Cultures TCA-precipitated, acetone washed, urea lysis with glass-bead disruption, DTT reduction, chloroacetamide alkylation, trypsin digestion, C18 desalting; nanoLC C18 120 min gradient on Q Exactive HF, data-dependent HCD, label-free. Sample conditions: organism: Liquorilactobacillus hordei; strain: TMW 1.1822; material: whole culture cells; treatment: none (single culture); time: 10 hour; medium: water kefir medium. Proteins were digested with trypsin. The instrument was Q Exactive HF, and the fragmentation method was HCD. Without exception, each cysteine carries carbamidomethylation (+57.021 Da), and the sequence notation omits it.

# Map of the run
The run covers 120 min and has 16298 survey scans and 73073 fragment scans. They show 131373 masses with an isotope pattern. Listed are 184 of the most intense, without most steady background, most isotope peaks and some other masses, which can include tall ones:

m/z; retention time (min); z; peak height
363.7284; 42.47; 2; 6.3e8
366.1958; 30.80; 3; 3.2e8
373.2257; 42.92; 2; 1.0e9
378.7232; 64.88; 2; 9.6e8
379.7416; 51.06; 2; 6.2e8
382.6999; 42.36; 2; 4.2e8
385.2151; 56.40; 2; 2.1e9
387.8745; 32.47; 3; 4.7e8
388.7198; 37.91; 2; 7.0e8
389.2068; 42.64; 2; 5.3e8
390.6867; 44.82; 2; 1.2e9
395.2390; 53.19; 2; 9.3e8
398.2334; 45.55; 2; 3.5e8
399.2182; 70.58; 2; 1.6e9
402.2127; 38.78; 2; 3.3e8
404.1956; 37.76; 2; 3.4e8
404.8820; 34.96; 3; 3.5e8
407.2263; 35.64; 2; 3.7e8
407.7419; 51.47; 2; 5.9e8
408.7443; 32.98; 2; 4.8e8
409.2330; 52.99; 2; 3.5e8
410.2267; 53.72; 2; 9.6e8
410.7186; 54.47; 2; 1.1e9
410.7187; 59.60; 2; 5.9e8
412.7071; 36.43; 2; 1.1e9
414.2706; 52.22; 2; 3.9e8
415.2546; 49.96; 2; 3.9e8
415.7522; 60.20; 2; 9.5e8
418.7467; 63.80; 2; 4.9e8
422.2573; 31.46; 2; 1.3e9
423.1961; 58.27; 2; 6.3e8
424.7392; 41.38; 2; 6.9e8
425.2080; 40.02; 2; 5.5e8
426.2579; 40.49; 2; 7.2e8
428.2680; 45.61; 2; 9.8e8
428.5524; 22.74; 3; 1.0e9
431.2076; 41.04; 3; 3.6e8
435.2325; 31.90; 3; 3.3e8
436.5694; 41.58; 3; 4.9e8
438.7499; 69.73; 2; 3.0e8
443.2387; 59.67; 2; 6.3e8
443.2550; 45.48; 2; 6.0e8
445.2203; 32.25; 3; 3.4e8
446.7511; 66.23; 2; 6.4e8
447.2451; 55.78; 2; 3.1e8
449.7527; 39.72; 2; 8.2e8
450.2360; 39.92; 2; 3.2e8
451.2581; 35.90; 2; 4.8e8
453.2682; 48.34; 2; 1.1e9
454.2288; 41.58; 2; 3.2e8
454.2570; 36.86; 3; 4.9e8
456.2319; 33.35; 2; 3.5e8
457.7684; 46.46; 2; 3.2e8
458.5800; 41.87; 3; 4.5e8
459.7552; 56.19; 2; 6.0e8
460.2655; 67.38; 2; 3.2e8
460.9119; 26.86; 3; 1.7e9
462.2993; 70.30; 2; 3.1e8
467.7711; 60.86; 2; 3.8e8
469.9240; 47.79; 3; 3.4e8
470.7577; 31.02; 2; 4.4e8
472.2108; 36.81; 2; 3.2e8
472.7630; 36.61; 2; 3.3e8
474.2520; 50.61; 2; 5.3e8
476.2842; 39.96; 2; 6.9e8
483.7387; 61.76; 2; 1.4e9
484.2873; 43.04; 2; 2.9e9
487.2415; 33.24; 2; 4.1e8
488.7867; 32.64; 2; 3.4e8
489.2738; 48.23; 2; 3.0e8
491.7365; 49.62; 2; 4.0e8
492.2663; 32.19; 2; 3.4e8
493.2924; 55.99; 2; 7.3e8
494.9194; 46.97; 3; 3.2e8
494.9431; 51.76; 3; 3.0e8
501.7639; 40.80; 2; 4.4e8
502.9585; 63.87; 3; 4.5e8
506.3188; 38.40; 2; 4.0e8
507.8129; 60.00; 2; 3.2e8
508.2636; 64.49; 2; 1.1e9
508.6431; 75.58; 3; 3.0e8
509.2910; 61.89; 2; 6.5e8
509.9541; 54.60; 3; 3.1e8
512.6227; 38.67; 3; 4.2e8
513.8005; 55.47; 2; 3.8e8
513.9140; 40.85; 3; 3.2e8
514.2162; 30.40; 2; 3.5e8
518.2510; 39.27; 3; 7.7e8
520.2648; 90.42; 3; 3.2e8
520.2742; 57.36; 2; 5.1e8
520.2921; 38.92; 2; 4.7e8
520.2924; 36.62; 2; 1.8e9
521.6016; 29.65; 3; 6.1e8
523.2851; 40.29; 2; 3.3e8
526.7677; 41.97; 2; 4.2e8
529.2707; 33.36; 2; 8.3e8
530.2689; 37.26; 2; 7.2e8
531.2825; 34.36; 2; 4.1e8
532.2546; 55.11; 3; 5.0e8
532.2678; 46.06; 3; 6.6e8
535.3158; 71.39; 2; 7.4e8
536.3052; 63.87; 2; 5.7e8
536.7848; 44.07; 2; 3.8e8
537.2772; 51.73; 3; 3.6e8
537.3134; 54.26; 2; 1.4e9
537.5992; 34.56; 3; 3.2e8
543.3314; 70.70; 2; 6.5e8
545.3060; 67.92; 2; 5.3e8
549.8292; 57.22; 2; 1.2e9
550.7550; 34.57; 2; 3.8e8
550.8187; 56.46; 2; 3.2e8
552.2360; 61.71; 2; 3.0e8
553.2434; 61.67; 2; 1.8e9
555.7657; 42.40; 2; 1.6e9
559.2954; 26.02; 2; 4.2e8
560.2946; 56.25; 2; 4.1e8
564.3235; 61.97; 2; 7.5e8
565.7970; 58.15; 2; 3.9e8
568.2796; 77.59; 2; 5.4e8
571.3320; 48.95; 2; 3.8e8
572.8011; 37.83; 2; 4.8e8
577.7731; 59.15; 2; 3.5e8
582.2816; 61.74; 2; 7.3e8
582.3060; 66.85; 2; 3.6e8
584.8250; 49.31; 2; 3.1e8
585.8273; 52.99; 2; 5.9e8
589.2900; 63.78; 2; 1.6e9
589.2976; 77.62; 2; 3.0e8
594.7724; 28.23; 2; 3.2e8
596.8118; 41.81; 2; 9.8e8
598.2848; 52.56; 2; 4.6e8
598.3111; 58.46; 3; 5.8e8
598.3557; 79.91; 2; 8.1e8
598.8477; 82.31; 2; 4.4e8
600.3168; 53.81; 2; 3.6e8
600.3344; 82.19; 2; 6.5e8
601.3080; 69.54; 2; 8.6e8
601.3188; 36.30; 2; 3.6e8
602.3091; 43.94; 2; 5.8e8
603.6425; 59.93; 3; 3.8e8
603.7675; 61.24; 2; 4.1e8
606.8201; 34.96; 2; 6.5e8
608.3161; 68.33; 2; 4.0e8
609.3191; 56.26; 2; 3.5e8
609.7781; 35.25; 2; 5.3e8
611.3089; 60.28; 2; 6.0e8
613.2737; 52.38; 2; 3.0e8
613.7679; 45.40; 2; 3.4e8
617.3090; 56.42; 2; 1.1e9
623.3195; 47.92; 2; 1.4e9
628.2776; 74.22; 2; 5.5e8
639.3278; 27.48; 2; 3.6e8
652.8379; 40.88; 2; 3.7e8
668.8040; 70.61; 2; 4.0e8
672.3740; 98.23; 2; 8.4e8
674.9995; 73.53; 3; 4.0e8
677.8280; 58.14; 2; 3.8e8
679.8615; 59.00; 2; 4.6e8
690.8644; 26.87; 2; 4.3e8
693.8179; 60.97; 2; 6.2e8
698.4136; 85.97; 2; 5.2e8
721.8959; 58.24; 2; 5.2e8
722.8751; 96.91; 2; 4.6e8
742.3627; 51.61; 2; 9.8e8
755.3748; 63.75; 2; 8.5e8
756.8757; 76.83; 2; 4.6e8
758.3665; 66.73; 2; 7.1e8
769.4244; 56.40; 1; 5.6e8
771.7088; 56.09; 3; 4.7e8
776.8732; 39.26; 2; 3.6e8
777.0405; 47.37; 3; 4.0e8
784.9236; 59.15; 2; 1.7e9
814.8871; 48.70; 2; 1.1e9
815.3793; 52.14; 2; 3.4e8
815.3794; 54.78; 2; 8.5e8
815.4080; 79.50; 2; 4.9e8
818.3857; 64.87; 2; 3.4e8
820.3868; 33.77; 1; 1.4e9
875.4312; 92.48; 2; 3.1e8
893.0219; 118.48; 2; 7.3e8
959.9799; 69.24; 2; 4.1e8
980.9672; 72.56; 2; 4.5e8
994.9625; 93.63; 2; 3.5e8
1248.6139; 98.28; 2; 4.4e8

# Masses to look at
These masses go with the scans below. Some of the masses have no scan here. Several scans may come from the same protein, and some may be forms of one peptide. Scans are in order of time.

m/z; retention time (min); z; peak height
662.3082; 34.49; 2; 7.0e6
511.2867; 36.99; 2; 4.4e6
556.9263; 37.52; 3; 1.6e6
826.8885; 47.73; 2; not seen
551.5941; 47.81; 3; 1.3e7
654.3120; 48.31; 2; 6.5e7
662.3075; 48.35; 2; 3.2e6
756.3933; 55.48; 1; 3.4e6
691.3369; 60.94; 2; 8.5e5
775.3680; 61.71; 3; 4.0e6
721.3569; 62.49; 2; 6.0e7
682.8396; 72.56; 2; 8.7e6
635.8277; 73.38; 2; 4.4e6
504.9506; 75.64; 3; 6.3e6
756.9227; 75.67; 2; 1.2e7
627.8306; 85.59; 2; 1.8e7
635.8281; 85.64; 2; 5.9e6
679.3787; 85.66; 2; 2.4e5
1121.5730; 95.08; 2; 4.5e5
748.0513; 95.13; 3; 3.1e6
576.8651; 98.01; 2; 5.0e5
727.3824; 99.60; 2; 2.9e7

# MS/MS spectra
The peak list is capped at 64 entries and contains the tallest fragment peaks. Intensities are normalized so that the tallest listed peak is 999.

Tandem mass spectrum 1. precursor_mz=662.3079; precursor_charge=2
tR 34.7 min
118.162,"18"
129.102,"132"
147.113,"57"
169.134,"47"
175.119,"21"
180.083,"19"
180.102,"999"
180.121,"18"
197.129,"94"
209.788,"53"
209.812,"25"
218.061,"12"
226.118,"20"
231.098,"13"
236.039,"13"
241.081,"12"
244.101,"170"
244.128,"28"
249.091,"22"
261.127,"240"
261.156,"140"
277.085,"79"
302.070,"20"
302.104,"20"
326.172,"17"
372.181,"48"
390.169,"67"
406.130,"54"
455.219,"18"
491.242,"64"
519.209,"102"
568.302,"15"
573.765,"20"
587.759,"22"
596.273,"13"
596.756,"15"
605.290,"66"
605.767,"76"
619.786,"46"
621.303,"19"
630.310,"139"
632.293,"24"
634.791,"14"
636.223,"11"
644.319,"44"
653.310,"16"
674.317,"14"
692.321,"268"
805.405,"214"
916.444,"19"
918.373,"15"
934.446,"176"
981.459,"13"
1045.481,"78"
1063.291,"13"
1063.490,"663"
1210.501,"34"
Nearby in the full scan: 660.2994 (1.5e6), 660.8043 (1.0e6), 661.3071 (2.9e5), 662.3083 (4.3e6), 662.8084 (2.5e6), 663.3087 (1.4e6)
What each peak is:
mz,ion
147.113,y1
261.156,y2
491.242,y4
605.290,y5
692.321,y6
805.405,y7
934.446,y8
1063.490,y9
605.767,y10++
261.127,b2
390.169,b3
519.209,b4
632.293,b5
129.102,y1-H2O
244.128,y2-NH3
674.317,y6-H2O
916.444,y8-H2O
1045.481,y9-H2O
573.765,y10-CH4SO++
596.756,y10-H2O++
197.129,b2-CH4SO
326.172,b3-CH4SO
630.310,p-CH4SO++
653.310,p-H2O++
231.098,int(TE)
249.091,int(M(ox)E-CO)
277.085,int(M(ox)E)
406.130,int(M(ox)EE)
Peptide candidates:
#1 LM(ox)EELSNTENK (confident)
Protein: LemA family protein (BSQ49_02515, A0A3Q8CSC3, Liquorilactobacillus hordei)

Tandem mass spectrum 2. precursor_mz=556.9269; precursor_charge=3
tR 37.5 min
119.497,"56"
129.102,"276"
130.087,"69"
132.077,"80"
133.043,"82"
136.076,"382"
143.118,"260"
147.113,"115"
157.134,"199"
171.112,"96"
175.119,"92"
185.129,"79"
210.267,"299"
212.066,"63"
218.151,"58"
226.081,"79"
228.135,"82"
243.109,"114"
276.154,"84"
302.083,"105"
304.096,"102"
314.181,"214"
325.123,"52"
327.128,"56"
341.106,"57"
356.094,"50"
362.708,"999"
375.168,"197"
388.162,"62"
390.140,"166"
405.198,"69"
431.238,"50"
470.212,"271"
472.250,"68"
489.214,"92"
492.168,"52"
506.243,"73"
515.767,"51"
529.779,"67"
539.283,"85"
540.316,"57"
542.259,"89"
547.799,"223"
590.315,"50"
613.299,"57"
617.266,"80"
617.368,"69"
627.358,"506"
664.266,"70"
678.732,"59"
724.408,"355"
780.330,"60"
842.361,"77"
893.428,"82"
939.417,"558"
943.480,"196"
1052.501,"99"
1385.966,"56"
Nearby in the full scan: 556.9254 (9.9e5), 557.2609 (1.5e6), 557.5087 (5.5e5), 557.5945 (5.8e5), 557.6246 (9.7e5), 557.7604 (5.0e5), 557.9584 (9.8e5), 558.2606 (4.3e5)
What each peak is:
mz,ion
147.113,y1
276.154,y2
405.198,y3
542.259,y4
613.299,y5
842.361,y7
939.417,y8
470.212,y8++
1052.501,y9
243.109,b2
390.140,b3
489.214,b4
617.266,b5
129.102,y1-H2O
130.087,y1-NH3
226.081,b2-NH3
327.128,int(PND)
375.168,int(QM(ox)V)
664.266,int(PNDAHE)
Peptide candidates:
#1 NQM(ox)VQLPNDAHEEK (confident)
Protein: LemA family protein (BSQ49_02515, A0A3Q8CSC3, Liquorilactobacillus hordei)

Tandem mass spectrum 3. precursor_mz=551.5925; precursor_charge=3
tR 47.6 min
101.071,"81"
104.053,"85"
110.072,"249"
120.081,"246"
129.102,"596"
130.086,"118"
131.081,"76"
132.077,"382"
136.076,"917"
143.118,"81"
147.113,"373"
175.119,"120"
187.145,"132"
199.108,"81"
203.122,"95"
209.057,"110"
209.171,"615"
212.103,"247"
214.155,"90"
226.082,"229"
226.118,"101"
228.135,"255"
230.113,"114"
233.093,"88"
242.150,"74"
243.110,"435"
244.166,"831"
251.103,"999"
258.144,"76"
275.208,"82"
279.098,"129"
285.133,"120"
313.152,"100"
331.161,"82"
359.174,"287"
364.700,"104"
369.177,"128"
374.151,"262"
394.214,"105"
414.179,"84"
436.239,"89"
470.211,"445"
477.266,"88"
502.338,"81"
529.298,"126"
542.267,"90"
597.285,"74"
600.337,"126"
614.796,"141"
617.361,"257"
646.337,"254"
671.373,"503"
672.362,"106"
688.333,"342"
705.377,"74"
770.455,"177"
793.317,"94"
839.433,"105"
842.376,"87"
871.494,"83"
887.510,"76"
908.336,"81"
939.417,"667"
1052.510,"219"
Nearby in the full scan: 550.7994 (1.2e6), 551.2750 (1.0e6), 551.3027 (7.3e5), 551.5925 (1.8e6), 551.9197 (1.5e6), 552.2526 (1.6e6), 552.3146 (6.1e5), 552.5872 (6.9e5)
Compared with scan 2, the neutral mass is about 16.00 Da lighter. The peaks in common include scan 2's b2, y1, y4, y7, y8, y8++ and y9.
What each peak is:
mz,ion
147.113,y1
542.267,y4
842.376,y7
939.417,y8
470.211,y8++
1052.510,y9
243.110,b2
374.151,b3
129.102,y1-H2O
130.086,y1-NH3
258.144,y2-H2O
226.082,b2-NH3
359.174,int(QMV)
101.071,Q immonium
104.053,M immonium
110.072,H immonium
Peptide candidates:
#1 NQMVQLPNDAHEEK (confident)
Protein: LemA family protein (BSQ49_02515, A0A3Q8CSC3, Liquorilactobacillus hordei)

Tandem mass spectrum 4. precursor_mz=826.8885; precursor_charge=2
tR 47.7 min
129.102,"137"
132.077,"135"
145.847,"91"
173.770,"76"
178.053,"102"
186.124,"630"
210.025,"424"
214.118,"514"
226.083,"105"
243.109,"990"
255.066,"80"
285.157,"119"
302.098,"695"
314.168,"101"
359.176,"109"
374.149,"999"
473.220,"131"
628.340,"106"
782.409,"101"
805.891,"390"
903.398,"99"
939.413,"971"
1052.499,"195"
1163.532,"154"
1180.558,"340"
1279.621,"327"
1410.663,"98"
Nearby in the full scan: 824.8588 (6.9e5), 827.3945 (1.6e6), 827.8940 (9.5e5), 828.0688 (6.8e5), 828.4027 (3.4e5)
Same neutral mass as scan 3, in a different charge state and at about the same time. The peaks in common include scan 3's b2, b3, y8 and y9.
What each peak is:
mz,ion
939.413,y8
1052.499,y9
1180.558,y10
1279.621,y11
1410.663,y12
243.109,b2
374.149,b3
473.220,b4
129.102,y1-H2O
1163.532,y10-NH3
226.083,b2-NH3
359.176,int(QMV)
Peptide candidates:
#1 NQMVQLPNDAHEEK (probable)
Protein: LemA family protein (BSQ49_02515, A0A3Q8CSC3, Liquorilactobacillus hordei)

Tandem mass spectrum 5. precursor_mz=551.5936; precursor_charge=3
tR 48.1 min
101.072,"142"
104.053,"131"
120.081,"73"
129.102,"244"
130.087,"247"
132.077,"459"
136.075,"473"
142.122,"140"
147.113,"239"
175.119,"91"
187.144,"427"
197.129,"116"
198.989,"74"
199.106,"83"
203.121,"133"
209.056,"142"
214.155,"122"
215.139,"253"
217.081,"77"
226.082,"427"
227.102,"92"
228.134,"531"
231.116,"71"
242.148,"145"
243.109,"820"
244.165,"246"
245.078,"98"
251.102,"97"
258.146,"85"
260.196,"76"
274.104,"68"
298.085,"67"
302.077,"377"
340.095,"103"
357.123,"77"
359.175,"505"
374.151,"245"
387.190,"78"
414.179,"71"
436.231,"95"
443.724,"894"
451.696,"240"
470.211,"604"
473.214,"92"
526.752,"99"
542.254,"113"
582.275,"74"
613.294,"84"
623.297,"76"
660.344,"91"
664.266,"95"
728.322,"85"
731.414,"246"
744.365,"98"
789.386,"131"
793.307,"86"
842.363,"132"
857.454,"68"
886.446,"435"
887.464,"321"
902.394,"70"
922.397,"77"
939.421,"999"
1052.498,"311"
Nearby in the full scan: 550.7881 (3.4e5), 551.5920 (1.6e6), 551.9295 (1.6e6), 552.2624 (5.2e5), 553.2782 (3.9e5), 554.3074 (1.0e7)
Same precursor as scan 3 and at about the same time. The peaks in common include that scan's b2, b3, y1, y7, y8, y8++ and y9.
What each peak is:
mz,ion
147.113,y1
542.254,y4
613.294,y5
728.322,y6
842.363,y7
939.421,y8
470.211,y8++
1052.498,y9
526.752,y9++
243.109,b2
374.151,b3
473.214,b4
129.102,y1-H2O
130.087,y1-NH3
258.146,y2-H2O
387.190,y3-H2O
922.397,y8-NH3
582.275,y10-NH3++
226.082,b2-NH3
357.123,b3-NH3
359.175,int(QMV)
664.266,int(PNDAHE)
101.072,Q immonium
104.053,M immonium
Peptide candidates:
#1 NQMVQLPNDAHEEK (confident)
Protein: LemA family protein (BSQ49_02515, A0A3Q8CSC3, Liquorilactobacillus hordei)

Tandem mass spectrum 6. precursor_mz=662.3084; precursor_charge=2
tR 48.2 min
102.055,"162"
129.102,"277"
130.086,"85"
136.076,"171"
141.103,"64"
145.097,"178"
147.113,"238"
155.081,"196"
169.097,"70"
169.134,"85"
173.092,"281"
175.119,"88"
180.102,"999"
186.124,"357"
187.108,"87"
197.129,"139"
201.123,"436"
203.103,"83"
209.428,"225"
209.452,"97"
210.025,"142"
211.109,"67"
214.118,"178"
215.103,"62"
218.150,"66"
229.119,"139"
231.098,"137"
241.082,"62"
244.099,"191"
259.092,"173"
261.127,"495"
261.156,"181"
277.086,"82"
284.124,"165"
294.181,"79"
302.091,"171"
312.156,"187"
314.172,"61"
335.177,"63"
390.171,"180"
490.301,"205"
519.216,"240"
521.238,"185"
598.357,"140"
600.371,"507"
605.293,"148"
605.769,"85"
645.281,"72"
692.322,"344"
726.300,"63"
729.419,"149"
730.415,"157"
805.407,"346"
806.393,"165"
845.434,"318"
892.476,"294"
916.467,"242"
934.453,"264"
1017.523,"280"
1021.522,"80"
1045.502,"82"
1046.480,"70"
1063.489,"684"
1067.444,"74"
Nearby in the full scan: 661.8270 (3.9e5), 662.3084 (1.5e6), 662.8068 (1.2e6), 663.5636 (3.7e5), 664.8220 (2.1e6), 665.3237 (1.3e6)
Same precursor as scan 1, but 14 min later. Recurring here: scan 1's y1, y2, y5, y6, y7, y8, y9 and y10++.
What each peak is:
mz,ion
147.113,y1
261.156,y2
605.293,y5
692.322,y6
805.407,y7
934.453,y8
1063.489,y9
605.769,y10++
261.127,b2
390.171,b3
519.216,b4
129.102,y1-H2O
130.086,y1-NH3
1046.480,y9-NH3
197.129,b2-CH4SO
102.055,E immonium
Peptide candidates:
#1 LM(ox)EELSNTENK (confident)
Protein: LemA family protein (BSQ49_02515, A0A3Q8CSC3, Liquorilactobacillus hordei)
Probable second peptide in the scan: ATEEYEPSVVAK, charge 2, m/z 661.82; its peaks: b2 173.092, y2 218.150, y6 600.371, y7 729.419, y8 892.476, y9 1021.522

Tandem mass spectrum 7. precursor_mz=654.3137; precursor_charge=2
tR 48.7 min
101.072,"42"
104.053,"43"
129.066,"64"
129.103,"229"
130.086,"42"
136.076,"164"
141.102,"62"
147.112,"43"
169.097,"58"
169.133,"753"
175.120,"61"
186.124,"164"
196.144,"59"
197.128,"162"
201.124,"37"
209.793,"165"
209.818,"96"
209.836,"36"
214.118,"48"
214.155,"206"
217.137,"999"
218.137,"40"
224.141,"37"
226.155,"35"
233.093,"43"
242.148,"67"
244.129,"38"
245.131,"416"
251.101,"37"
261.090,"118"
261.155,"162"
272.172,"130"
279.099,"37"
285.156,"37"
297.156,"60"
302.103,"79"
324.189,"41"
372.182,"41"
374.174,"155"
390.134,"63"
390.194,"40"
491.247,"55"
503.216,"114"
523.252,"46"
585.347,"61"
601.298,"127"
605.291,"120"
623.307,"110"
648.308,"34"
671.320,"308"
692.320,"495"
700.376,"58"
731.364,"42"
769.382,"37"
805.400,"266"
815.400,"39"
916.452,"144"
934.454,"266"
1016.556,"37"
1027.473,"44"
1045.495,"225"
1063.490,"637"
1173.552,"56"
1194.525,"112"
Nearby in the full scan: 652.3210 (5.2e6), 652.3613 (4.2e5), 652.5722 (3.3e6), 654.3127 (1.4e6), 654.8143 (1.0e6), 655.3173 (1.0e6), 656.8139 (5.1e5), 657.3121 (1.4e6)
Compared with scan 1, the neutral mass is about 15.99 Da lighter. Recurring here: that scan's y1, y2, y4, y5, y6, y7, y8 and y9. Shifted by that mass: that scan's b2 to 245.131, b3 to 374.174, b4 to 503.216.
What each peak is:
mz,ion
147.112,y1
261.155,y2
390.194,y3
491.247,y4
605.291,y5
692.320,y6
805.400,y7
934.454,y8
1063.490,y9
1194.525,y10
245.131,b2
374.174,b3
503.216,b4
129.103,y1-H2O
130.086,y1-NH3
244.129,y2-NH3
372.182,y3-H2O
916.452,y8-H2O
1045.495,y9-H2O
523.252,y9-H2O++
217.137,a2
201.124,int(LS)
233.093,int(ME-CO)
261.090,int(ME)
390.134,int(MEE)
104.053,M immonium
Peptide candidates:
#1 LMEELSNTENK (confident)
Protein: LemA family protein (BSQ49_02515, A0A3Q8CSC3, Liquorilactobacillus hordei)

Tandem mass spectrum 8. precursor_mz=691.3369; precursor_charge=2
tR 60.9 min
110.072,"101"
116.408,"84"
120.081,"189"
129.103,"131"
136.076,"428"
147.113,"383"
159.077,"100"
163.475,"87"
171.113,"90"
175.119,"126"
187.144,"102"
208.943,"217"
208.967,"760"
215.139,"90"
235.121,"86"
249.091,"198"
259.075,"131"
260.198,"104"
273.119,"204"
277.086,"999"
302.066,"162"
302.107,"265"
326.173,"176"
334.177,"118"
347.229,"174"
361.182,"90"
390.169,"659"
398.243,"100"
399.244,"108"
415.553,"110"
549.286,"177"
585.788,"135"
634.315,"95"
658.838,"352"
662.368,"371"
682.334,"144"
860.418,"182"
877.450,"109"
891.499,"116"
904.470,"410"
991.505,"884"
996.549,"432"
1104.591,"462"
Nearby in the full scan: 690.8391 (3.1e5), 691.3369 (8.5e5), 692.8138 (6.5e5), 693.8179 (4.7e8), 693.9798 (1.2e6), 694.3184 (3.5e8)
What each peak is:
mz,ion
147.113,y1
260.198,y2
347.229,y3
549.286,y5
662.368,y6
904.470,y8
991.505,y9
1104.591,y10
277.086,b2
390.169,b3
129.103,y1-H2O
259.075,b2-H2O
326.173,b3-CH4SO
249.091,a2
658.838,p-CH4SO++
Peptide candidates:
#1 M(ox)ELSNQLSDSLK via the M+1 peak (confident)
Protein: LemA family protein (BSQ49_02515, A0A3Q8CSC3, Liquorilactobacillus hordei)

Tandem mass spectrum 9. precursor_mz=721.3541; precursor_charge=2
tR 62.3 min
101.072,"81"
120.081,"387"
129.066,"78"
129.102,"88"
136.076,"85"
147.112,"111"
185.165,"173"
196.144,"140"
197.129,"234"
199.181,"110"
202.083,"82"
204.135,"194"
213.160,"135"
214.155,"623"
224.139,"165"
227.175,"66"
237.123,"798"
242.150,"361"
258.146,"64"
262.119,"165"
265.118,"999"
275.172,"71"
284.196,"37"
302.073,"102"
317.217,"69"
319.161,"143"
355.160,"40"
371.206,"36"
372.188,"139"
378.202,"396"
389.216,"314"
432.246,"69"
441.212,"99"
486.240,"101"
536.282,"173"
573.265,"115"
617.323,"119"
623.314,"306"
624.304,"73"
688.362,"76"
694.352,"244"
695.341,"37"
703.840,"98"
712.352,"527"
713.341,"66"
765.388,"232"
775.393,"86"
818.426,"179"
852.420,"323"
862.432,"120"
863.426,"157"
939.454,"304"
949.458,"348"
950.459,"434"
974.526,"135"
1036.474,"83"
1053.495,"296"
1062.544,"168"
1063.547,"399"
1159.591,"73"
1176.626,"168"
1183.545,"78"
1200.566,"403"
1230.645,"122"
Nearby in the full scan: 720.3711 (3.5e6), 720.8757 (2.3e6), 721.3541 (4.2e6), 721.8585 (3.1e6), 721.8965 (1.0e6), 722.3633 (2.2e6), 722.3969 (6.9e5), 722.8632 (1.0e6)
What each peak is:
mz,ion
147.112,y1
275.172,y2
536.282,y4
623.314,y5
694.352,y6
765.388,y7
852.420,y8
939.454,y9
1200.566,y11
242.150,b2
389.216,b3
1053.495,b10
129.102,y1-H2O
258.146,y2-NH3
1183.545,y11-NH3
224.139,b2-H2O
371.206,b3-H2O
372.188,b3-NH3
486.240,b4-NH3
573.265,b5-NH3
1036.474,b10-NH3
101.072,a1
214.155,a2
712.352,p-H2O++
202.083,int(NS)
262.119,int(FN)
120.081,F immonium
Peptide candidates:
#1 QLFNSSAASFNQK (confident)
Protein: LemA family protein (BSQ49_02515, A0A3Q8CSC3, Liquorilactobacillus hordei)
Probable second peptide in the scan: LVAGQGVGDETVIGK, charge 2, m/z 721.90; its peaks: y2 204.135, b2 213.160, b3 284.196, y3 317.217, y8 818.426, y12 1159.591

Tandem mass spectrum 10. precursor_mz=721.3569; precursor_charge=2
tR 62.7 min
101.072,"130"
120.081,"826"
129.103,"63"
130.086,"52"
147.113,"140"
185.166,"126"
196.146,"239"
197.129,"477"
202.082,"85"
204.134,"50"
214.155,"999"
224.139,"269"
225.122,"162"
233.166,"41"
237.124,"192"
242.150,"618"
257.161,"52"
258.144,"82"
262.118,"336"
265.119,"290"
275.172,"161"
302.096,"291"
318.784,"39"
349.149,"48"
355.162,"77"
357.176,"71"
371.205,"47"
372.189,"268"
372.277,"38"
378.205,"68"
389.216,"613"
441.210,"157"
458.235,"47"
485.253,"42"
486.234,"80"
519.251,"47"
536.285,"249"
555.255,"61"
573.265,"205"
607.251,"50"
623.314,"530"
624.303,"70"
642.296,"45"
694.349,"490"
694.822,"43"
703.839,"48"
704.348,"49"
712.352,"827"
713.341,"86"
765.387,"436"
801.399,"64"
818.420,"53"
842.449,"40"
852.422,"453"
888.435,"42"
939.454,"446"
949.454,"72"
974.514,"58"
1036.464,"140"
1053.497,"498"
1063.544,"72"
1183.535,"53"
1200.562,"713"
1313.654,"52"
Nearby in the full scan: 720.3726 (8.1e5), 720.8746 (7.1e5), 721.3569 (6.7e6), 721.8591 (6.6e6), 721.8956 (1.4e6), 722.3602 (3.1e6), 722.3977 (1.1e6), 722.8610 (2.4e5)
The same precursor as scan 9 and at about the same time. The peaks in common include that scan's y2, y4, y5, y6, y7, y8, y9 and y11.
What each peak is:
mz,ion
147.113,y1
275.172,y2
536.285,y4
623.314,y5
694.349,y6
765.387,y7
852.422,y8
939.454,y9
1200.562,y11
1313.654,y12
242.150,b2
389.216,b3
1053.497,b10
129.103,y1-H2O
130.086,y1-NH3
257.161,y2-H2O
258.144,y2-NH3
519.251,y4-NH3
1183.535,y11-NH3
224.139,b2-H2O
225.122,b2-NH3
371.205,b3-H2O
372.189,b3-NH3
485.253,b4-H2O
486.234,b4-NH3
573.265,b5-NH3
801.399,b8-H2O
1036.464,b10-NH3
101.072,a1
214.155,a2
712.352,p-H2O++
202.082,int(NS)
262.118,int(FN)
349.149,int(FNS)
120.081,F immonium
Peptide candidates:
#1 QLFNSSAASFNQK (confident)
Protein: LemA family protein (BSQ49_02515, A0A3Q8CSC3, Liquorilactobacillus hordei)

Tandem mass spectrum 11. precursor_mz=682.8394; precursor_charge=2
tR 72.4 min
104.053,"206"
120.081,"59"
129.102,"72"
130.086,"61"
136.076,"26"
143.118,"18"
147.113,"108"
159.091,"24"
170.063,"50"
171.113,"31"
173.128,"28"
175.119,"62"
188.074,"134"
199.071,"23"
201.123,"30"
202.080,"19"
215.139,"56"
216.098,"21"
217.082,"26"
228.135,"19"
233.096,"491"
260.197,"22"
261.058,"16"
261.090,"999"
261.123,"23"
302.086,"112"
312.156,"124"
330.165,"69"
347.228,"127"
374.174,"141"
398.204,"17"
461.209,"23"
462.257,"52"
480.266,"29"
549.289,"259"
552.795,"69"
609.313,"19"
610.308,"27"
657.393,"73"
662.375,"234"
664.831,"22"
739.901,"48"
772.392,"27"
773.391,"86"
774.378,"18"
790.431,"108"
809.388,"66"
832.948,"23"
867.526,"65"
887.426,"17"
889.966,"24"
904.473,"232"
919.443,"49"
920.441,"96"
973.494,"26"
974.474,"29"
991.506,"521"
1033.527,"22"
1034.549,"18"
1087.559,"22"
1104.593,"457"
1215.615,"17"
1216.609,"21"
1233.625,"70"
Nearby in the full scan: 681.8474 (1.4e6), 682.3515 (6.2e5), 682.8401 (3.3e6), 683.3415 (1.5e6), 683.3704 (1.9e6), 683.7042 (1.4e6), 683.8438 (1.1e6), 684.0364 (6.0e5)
What each peak is:
mz,ion
147.113,y1
260.197,y2
347.228,y3
462.257,y4
549.289,y5
662.375,y6
790.431,y7
904.473,y8
991.506,y9
1104.593,y10
552.795,y10++
1233.625,y11
261.090,b2
374.174,b3
461.209,b4
129.102,y1-H2O
130.086,y1-NH3
973.494,y9-H2O
974.474,y9-NH3
1087.559,y10-NH3
1215.615,y11-H2O
1216.609,y11-NH3
233.096,a2
173.128,int(LS-CO)
201.123,int(LS)
312.156,int(ELS-H2O)
330.165,int(ELS)
104.053,M immonium
Peptide candidates:
#1 MELSNQLSDSLK (confident)
Protein: LemA family protein (BSQ49_02515, A0A3Q8CSC3, Liquorilactobacillus hordei)

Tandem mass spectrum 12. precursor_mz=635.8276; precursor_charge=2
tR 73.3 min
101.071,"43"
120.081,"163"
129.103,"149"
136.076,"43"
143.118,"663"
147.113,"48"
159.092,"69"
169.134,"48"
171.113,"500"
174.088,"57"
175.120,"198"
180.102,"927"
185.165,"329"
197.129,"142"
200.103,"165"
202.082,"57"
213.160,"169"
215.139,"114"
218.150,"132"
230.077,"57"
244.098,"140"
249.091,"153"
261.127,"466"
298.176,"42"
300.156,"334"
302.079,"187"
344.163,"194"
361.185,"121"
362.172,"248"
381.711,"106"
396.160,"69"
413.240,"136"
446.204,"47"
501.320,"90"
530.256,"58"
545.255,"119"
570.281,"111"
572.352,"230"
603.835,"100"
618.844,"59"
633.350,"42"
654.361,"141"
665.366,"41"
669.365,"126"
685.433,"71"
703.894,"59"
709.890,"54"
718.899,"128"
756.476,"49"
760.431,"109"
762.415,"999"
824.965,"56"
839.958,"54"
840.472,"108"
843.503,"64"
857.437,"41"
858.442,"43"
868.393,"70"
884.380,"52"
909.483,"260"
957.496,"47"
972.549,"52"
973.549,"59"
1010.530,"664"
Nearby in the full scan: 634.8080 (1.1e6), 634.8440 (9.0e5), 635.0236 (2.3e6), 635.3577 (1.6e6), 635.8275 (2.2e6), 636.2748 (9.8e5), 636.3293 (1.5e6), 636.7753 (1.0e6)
What each peak is:
mz,ion
147.113,y1
218.150,y2
665.366,y6
762.415,y7
381.711,y7++
909.483,y8
1010.530,y9
261.127,b2
362.172,b3
129.103,y1-H2O
570.281,y10-H2O++
197.129,b2-CH4SO
298.176,b3-CH4SO
344.163,b3-H2O
361.185,int(NFV)
396.160,int(M(ox)TF)
446.204,int(FPSN)
120.081,F immonium
Peptide candidates:
#1 IM(ox)TFPSNFVAK (confident)
Protein: LemA family protein (BSQ49_02515, A0A3Q8CSC3, Liquorilactobacillus hordei)

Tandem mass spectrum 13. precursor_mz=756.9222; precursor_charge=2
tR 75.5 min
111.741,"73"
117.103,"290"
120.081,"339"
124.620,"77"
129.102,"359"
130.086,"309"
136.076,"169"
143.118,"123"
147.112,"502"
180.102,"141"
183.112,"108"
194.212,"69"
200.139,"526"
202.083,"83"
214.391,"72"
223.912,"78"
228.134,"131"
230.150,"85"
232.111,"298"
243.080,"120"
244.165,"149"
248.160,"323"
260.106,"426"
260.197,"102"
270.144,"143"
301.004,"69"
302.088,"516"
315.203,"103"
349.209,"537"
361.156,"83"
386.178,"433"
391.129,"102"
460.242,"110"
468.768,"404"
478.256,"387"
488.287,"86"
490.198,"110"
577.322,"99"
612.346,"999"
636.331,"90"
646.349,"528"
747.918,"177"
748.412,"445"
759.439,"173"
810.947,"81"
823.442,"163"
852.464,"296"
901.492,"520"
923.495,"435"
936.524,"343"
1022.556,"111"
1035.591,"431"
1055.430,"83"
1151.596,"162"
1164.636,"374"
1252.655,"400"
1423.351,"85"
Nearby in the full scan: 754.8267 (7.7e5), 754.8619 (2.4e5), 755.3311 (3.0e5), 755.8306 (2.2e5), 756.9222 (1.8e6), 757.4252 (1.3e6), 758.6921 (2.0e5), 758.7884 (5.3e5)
What each peak is:
mz,ion
147.112,y1
248.160,y2
349.209,y3
478.256,y4
577.322,y5
901.492,y8
386.178,b3
612.346,b5
823.442,b7
936.524,b8
468.768,b8++
1035.591,b9
1164.636,b10
129.102,y1-H2O
130.086,y1-NH3
230.150,y2-H2O
460.242,y4-H2O
747.918,p-H2O++
748.412,p-NH3++
200.139,int(NL-CO)
228.134,int(NL)
Peptide candidates:
#1 RNDLIPNLVETTK (confident)
Protein: LemA family protein (BSQ49_02515, A0A3Q8CSC3, Liquorilactobacillus hordei)

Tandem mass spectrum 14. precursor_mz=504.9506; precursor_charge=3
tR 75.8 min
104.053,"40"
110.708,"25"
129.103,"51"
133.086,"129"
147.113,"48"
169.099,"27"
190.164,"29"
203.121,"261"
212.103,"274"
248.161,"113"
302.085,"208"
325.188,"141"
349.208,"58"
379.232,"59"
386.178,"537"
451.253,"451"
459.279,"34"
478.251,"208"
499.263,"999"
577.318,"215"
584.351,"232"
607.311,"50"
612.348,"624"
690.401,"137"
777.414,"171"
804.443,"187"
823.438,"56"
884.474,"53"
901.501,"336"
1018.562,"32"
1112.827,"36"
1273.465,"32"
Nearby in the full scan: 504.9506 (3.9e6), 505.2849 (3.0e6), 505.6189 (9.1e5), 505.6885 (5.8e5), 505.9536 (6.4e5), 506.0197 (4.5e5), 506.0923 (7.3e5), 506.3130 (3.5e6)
The same neutral mass as scan 13, in a different charge state and at about the same time. Shared peaks include that scan's b5, b7, y1, y2, y3, y4, y5 and y8.
What each peak is:
mz,ion
147.113,y1
248.161,y2
349.208,y3
478.251,y4
577.318,y5
690.401,y6
804.443,y7
901.501,y8
451.253,y8++
386.178,b3
499.263,b4
612.348,b5
823.438,b7
129.103,y1-H2O
884.474,y8-NH3
1018.562,b9-NH3
584.351,a5
212.103,int(PN)
325.188,int(IPN)
Peptide candidates:
#1 RNDLIPNLVETTK (confident)
Protein: LemA family protein (BSQ49_02515, A0A3Q8CSC3, Liquorilactobacillus hordei)

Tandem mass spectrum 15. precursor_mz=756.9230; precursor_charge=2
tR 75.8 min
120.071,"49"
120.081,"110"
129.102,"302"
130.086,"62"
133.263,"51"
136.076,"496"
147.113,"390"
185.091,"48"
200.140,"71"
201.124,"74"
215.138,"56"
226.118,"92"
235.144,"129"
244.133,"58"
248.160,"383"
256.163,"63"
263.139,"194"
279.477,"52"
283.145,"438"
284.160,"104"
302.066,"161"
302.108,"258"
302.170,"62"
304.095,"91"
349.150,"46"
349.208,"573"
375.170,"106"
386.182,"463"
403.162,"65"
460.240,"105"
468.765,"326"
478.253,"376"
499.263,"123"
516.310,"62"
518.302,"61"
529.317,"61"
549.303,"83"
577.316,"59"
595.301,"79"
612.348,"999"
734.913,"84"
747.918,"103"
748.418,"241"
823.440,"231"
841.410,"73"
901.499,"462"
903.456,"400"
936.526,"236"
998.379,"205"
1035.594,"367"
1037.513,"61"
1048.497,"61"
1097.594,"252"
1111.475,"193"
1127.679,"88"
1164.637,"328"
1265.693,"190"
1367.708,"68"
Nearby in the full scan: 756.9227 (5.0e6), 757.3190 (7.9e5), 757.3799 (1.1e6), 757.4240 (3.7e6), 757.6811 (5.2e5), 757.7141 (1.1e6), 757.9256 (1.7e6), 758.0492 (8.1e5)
Same neutral mass as scan 14, at another charge and at about the same time. Shared peaks include that scan's b5, b7, y1, y2, y3, y4, y5 and y8.
What each peak is:
mz,ion
147.113,y1
248.160,y2
349.208,y3
478.253,y4
577.316,y5
901.499,y8
1127.679,y10
386.182,b3
499.263,b4
612.348,b5
823.440,b7
936.526,b8
468.765,b8++
1035.594,b9
518.302,b9++
1164.637,b10
1265.693,b11
129.102,y1-H2O
130.086,y1-NH3
460.240,y4-H2O
747.918,p-H2O++
748.418,p-NH3++
Peptide candidates:
#1 RNDLIPNLVETTK (confident)
Protein: LemA family protein (BSQ49_02515, A0A3Q8CSC3, Liquorilactobacillus hordei)

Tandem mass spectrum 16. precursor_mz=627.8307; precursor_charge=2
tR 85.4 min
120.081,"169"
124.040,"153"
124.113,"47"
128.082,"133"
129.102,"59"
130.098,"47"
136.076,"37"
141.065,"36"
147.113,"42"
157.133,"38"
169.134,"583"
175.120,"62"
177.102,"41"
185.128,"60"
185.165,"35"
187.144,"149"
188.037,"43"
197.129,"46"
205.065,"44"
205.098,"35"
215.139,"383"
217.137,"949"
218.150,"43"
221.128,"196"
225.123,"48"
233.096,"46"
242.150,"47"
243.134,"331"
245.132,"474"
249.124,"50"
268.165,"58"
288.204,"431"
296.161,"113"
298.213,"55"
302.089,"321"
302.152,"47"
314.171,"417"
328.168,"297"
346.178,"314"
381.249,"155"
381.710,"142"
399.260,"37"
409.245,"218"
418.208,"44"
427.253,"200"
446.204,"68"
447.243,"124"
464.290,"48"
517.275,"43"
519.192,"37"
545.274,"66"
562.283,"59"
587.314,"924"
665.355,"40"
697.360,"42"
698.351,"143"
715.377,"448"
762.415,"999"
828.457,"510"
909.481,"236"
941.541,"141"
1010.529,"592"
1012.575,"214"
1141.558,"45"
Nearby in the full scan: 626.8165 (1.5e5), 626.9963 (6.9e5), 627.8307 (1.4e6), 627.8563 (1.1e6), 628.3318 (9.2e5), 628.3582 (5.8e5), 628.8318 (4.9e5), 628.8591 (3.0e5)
Compared with scan 12, the neutral mass is about 15.99 Da lighter. Recurring here: scan 12's y1, y2, y6, y7, y7++, y8 and y9. Shifted by that mass: scan 12's b2 to 245.132, b3 to 346.178.
What each peak is:
mz,ion
147.113,y1
218.150,y2
464.290,y4
665.355,y6
762.415,y7
381.710,y7++
909.481,y8
1010.529,y9
1141.558,y10
245.132,b2
346.178,b3
129.102,y1-H2O
562.283,y10-H2O++
328.168,b3-H2O
217.137,a2
446.204,int(FPSN)
545.274,int(PSNFV)
120.081,F immonium
Peptide candidates:
#1 IMTFPSNFVAK (confident)
Protein: LemA family protein (BSQ49_02515, A0A3Q8CSC3, Liquorilactobacillus hordei)
Probable second peptide in the scan: ELALLQPSDIR, charge 2, m/z 627.86; its peaks: y1 175.120, b2 243.134, y2 288.204, b3 314.171, b4 427.253, y5 587.314, y6 715.377, y7 828.457, y8 941.541, y9 1012.575

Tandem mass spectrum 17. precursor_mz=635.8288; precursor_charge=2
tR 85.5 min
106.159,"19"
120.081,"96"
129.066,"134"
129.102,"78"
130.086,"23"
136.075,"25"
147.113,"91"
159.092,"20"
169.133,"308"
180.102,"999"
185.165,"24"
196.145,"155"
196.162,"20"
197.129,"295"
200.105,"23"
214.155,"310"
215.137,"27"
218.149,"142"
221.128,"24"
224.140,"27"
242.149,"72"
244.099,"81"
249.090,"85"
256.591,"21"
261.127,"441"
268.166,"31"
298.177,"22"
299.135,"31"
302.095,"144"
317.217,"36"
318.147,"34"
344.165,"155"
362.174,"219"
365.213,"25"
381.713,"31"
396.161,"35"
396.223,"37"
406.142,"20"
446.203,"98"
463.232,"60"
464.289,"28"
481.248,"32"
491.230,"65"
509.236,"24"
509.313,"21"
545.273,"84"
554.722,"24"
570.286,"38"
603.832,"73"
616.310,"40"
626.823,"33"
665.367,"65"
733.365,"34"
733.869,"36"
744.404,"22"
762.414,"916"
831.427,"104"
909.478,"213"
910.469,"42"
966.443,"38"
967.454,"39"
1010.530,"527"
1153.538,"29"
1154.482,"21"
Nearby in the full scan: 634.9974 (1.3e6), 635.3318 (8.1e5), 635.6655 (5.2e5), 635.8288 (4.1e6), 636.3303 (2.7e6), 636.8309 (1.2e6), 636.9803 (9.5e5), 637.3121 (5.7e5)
Same precursor as scan 12, but 12 min later. Shared peaks include scan 12's b3, y1, y2, y6, y7, y7++, y8 and y9.
What each peak is:
mz,ion
147.113,y1
218.149,y2
317.217,y3
464.289,y4
665.367,y6
762.414,y7
381.713,y7++
909.478,y8
1010.530,y9
261.127,b2
362.174,b3
509.236,b4
129.102,y1-H2O
130.086,y1-NH3
744.404,y7-H2O
570.286,y10-H2O++
197.129,b2-CH4SO
298.177,b3-CH4SO
344.165,b3-H2O
491.230,b4-H2O
481.248,a4
603.832,p-CH4SO++
626.823,p-H2O++
249.090,int(M(ox)T)
299.135,int(PSN)
396.161,int(M(ox)TF)
446.203,int(FPSN)
545.273,int(PSNFV)
616.310,int(PSNFVA)
120.081,F immonium
Peptide candidates:
#1 IM(ox)TFPSNFVAK (confident)
Protein: LemA family protein (BSQ49_02515, A0A3Q8CSC3, Liquorilactobacillus hordei)

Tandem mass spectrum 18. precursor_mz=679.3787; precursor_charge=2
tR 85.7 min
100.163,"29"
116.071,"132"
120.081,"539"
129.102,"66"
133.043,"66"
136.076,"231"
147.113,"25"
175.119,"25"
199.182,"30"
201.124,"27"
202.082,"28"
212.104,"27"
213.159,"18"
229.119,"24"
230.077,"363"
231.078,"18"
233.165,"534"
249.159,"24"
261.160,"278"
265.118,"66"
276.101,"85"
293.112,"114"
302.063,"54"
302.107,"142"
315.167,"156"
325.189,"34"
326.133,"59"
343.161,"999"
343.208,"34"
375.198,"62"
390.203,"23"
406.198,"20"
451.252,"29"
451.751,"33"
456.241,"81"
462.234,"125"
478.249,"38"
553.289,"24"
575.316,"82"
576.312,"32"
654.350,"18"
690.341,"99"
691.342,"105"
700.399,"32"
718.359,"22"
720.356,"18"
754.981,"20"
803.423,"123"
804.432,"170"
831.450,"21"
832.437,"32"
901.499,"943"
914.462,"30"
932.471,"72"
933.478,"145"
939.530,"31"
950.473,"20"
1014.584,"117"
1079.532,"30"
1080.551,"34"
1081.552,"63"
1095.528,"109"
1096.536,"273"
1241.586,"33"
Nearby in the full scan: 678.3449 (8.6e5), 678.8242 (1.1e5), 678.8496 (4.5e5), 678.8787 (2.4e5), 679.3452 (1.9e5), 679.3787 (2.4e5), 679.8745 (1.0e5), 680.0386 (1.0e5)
What each peak is:
mz,ion
147.113,y1
478.249,y4
804.432,y7
901.499,y8
451.252,y8++
1014.584,y9
230.077,b2
343.161,b3
456.241,b4
553.289,b5
129.102,y1-H2O
326.133,b3-NH3
202.082,a2
315.167,a3
201.124,int(DL-CO)
212.104,int(PN)
213.159,int(LV)
229.119,int(DL)
325.189,int(IPN)
231.078,b2 isotope
451.751,y8++ isotope
Peptide candidates:
#1 NDLIPNLVETTK via the M+1 peak (probable)
Protein: LemA family protein (BSQ49_02515, A0A3Q8CSC3, Liquorilactobacillus hordei)

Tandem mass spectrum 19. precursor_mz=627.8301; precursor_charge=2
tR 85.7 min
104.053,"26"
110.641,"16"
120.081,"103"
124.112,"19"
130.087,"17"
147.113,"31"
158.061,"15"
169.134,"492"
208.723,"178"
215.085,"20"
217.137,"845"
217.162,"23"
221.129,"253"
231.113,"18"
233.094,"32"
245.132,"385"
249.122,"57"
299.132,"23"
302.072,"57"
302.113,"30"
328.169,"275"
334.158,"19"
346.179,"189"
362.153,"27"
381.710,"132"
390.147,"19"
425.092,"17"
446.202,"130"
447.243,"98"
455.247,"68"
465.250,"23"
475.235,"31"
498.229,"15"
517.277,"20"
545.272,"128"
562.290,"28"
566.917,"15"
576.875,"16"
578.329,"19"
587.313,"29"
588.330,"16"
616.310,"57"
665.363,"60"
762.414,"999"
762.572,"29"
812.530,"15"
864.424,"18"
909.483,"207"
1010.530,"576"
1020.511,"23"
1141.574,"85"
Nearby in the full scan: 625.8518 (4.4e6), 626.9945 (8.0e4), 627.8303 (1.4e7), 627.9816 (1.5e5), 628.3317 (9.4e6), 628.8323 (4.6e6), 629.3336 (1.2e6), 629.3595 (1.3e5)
Same precursor as scan 16 and at about the same time. Recurring here: scan 16's b3, y1, y6, y7, y7++, y8, y9 and y10.
What each peak is:
mz,ion
147.113,y1
578.329,y5
665.363,y6
762.414,y7
381.710,y7++
909.483,y8
455.247,y8++
1010.530,y9
1141.574,y10
245.132,b2
346.179,b3
130.087,y1-NH3
328.169,b3-H2O
475.235,b4-H2O
217.137,a2
215.085,int(MT-H2O)
221.129,int(TF-CO)
231.113,int(TF-H2O)
233.094,int(MT)
249.122,int(TF)
299.132,int(PSN)
446.202,int(FPSN)
545.272,int(PSNFV)
616.310,int(PSNFVA)
104.053,M immonium
120.081,F immonium
Peptide candidates:
#1 IMTFPSNFVAK (confident)
Protein: LemA family protein (BSQ49_02515, A0A3Q8CSC3, Liquorilactobacillus hordei)

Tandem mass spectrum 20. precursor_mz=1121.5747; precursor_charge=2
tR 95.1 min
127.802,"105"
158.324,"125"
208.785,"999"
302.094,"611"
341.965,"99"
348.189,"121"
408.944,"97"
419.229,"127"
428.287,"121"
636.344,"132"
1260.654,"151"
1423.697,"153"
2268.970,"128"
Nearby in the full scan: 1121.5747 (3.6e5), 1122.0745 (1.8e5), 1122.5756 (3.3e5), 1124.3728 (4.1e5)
What each peak is:
mz,ion
1260.654,y11
1423.697,y12
348.189,b3
419.229,b4
Peptide candidates:
#1 SIFALAESYPDLKANQEFAK (possible)
Protein: LemA family protein (BSQ49_02515, A0A3Q8CSC3, Liquorilactobacillus hordei), if the peptide is right

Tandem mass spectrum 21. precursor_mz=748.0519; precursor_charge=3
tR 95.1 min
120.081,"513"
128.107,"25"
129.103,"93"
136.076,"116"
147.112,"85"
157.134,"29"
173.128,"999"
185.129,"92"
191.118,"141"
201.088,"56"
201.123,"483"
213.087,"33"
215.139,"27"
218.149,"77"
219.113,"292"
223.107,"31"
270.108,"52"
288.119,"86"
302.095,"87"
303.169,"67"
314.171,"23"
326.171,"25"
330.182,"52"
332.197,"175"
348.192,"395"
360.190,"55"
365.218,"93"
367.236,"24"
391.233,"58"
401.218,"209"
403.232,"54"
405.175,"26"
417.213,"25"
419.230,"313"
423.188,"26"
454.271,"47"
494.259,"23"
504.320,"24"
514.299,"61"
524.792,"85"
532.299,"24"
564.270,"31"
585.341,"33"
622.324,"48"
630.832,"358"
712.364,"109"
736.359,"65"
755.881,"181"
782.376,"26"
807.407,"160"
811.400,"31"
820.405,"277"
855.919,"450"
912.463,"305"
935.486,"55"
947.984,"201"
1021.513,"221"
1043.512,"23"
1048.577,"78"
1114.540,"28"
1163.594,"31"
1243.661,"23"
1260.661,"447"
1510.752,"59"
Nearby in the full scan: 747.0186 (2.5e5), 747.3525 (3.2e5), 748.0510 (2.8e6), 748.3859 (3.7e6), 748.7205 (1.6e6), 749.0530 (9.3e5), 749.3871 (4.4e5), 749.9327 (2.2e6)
What each peak is:
mz,ion
147.112,y1
218.149,y2
365.218,y3
494.259,y4
622.324,y5
736.359,y6
807.407,y7
935.486,y8
1048.577,y9
524.792,y9++
1163.594,y10
1260.661,y11
630.832,y11++
712.364,y12++
1510.752,y13
755.881,y13++
820.405,y14++
855.919,y15++
912.463,y16++
947.984,y17++
1021.513,y18++
201.123,b2
348.192,b3
419.230,b4
129.103,y1-H2O
811.400,y14-H2O++
330.182,b3-H2O
401.218,b4-H2O
514.299,b5-H2O
585.341,b6-H2O
173.128,a2
391.233,a4
157.134,int(AL-CO)
185.129,int(AL)
191.118,int(FA-CO)
201.088,int(AE)
213.087,int(PD)
219.113,int(FA)
270.108,int(AES-H2O)
288.119,int(AES)
314.171,int(LAE)
326.171,int(PDL)
332.197,int(IFA)
403.232,int(FALA)
405.175,int(QEF)
120.081,F immonium
136.076,Y immonium
Peptide candidates:
#1 SIFALAESYPDLKANQEFAK (confident)
Protein: LemA family protein (BSQ49_02515, A0A3Q8CSC3, Liquorilactobacillus hordei)

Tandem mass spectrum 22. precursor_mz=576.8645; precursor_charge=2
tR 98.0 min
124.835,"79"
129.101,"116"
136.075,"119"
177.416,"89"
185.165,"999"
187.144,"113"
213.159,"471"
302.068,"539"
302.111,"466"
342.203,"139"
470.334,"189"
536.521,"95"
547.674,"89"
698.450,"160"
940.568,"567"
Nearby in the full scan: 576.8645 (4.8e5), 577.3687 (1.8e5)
What each peak is:
mz,ion
470.334,y4
698.450,y6
940.568,y8
213.159,b2
342.203,b3
129.101,y1-H2O
185.165,a2
Peptide candidates:
#1 VIELVEPLLK (probable)
Protein: Antitermination protein BlgG (BSQ49_09275, A0A3Q8CTA5, Liquorilactobacillus hordei)

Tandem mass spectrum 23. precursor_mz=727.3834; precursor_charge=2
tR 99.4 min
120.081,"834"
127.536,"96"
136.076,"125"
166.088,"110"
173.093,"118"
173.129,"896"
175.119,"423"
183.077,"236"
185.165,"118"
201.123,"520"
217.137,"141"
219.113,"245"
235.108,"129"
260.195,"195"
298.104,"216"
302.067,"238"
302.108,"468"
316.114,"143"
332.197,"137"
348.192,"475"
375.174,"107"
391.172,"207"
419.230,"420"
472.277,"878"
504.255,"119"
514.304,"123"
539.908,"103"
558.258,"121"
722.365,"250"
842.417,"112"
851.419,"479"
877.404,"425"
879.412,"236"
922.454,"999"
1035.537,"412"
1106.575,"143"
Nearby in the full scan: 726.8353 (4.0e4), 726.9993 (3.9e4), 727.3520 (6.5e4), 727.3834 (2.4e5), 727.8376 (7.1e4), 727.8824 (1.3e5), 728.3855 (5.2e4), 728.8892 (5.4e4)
Relative to scan 21, this peptide measures about 788.38 Da lighter. Recurring here: that scan's b2, b3 and b4. Shifted by that mass: scan 21's y9 to 260.195 (y2 here), y11 to 472.277 (y4 here).
What each peak is:
mz,ion
260.195,y2
472.277,y4
851.419,y7
922.454,y8
1035.537,y9
1106.575,y10
201.123,b2
348.192,b3
419.230,b4
514.304,b5-H2O
173.129,a2
219.113,int(FA)
332.197,int(IFA)
120.081,F immonium
136.076,Y immonium
Peptide candidates:
#1 SIFALAESYPDLK (confident)
Protein: LemA family protein (BSQ49_02515, A0A3Q8CSC3, Liquorilactobacillus hordei)

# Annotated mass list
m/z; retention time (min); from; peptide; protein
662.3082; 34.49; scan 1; LM(ox)EELSNTENK; LemA family protein (A0A3Q8CSC3)
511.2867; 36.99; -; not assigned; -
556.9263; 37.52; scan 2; NQM(ox)VQLPNDAHEEK; LemA family protein (A0A3Q8CSC3)
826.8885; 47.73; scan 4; NQMVQLPNDAHEEK; LemA family protein (A0A3Q8CSC3)
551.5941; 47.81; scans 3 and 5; NQMVQLPNDAHEEK; LemA family protein (A0A3Q8CSC3)
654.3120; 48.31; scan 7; LMEELSNTENK; LemA family protein (A0A3Q8CSC3)
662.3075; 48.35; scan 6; LM(ox)EELSNTENK; LemA family protein (A0A3Q8CSC3)
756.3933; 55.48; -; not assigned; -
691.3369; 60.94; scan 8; M(ox)ELSNQLSDSLK via the M+1 peak; LemA family protein (A0A3Q8CSC3)
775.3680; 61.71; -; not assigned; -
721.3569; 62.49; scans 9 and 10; QLFNSSAASFNQK; LemA family protein (A0A3Q8CSC3)
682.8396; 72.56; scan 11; MELSNQLSDSLK; LemA family protein (A0A3Q8CSC3)
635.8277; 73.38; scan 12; IM(ox)TFPSNFVAK; LemA family protein (A0A3Q8CSC3)
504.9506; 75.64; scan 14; RNDLIPNLVETTK; LemA family protein (A0A3Q8CSC3)
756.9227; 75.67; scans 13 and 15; RNDLIPNLVETTK; LemA family protein (A0A3Q8CSC3)
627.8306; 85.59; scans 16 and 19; IMTFPSNFVAK; LemA family protein (A0A3Q8CSC3)
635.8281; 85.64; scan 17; IM(ox)TFPSNFVAK; LemA family protein (A0A3Q8CSC3)
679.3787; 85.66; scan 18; NDLIPNLVETTK via the M+1 peak; LemA family protein (A0A3Q8CSC3)
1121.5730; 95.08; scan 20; SIFALAESYPDLKANQEFAK (uncertain); LemA family protein (A0A3Q8CSC3), if the peptide is right
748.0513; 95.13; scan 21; SIFALAESYPDLKANQEFAK; LemA family protein (A0A3Q8CSC3)
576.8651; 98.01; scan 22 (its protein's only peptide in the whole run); VIELVEPLLK; Antitermination protein BlgG (A0A3Q8CTA5) (rests on one peptide)
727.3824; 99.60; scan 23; SIFALAESYPDLK; LemA family protein (A0A3Q8CSC3)

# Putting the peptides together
- Scans 1, 2, 3, 4, 5, 6, 7, 8, 9, 10, 11, 12, 13, 14, 15, 16, 17, 18, 19, 21 and 23: 9 peptides of LemA family protein (BSQ49_02515, A0A3Q8CSC3, Liquorilactobacillus hordei). These scans cover residues 45-57, 75-131 and 137-160 of its 185 residues. Scan 20 may belong here too.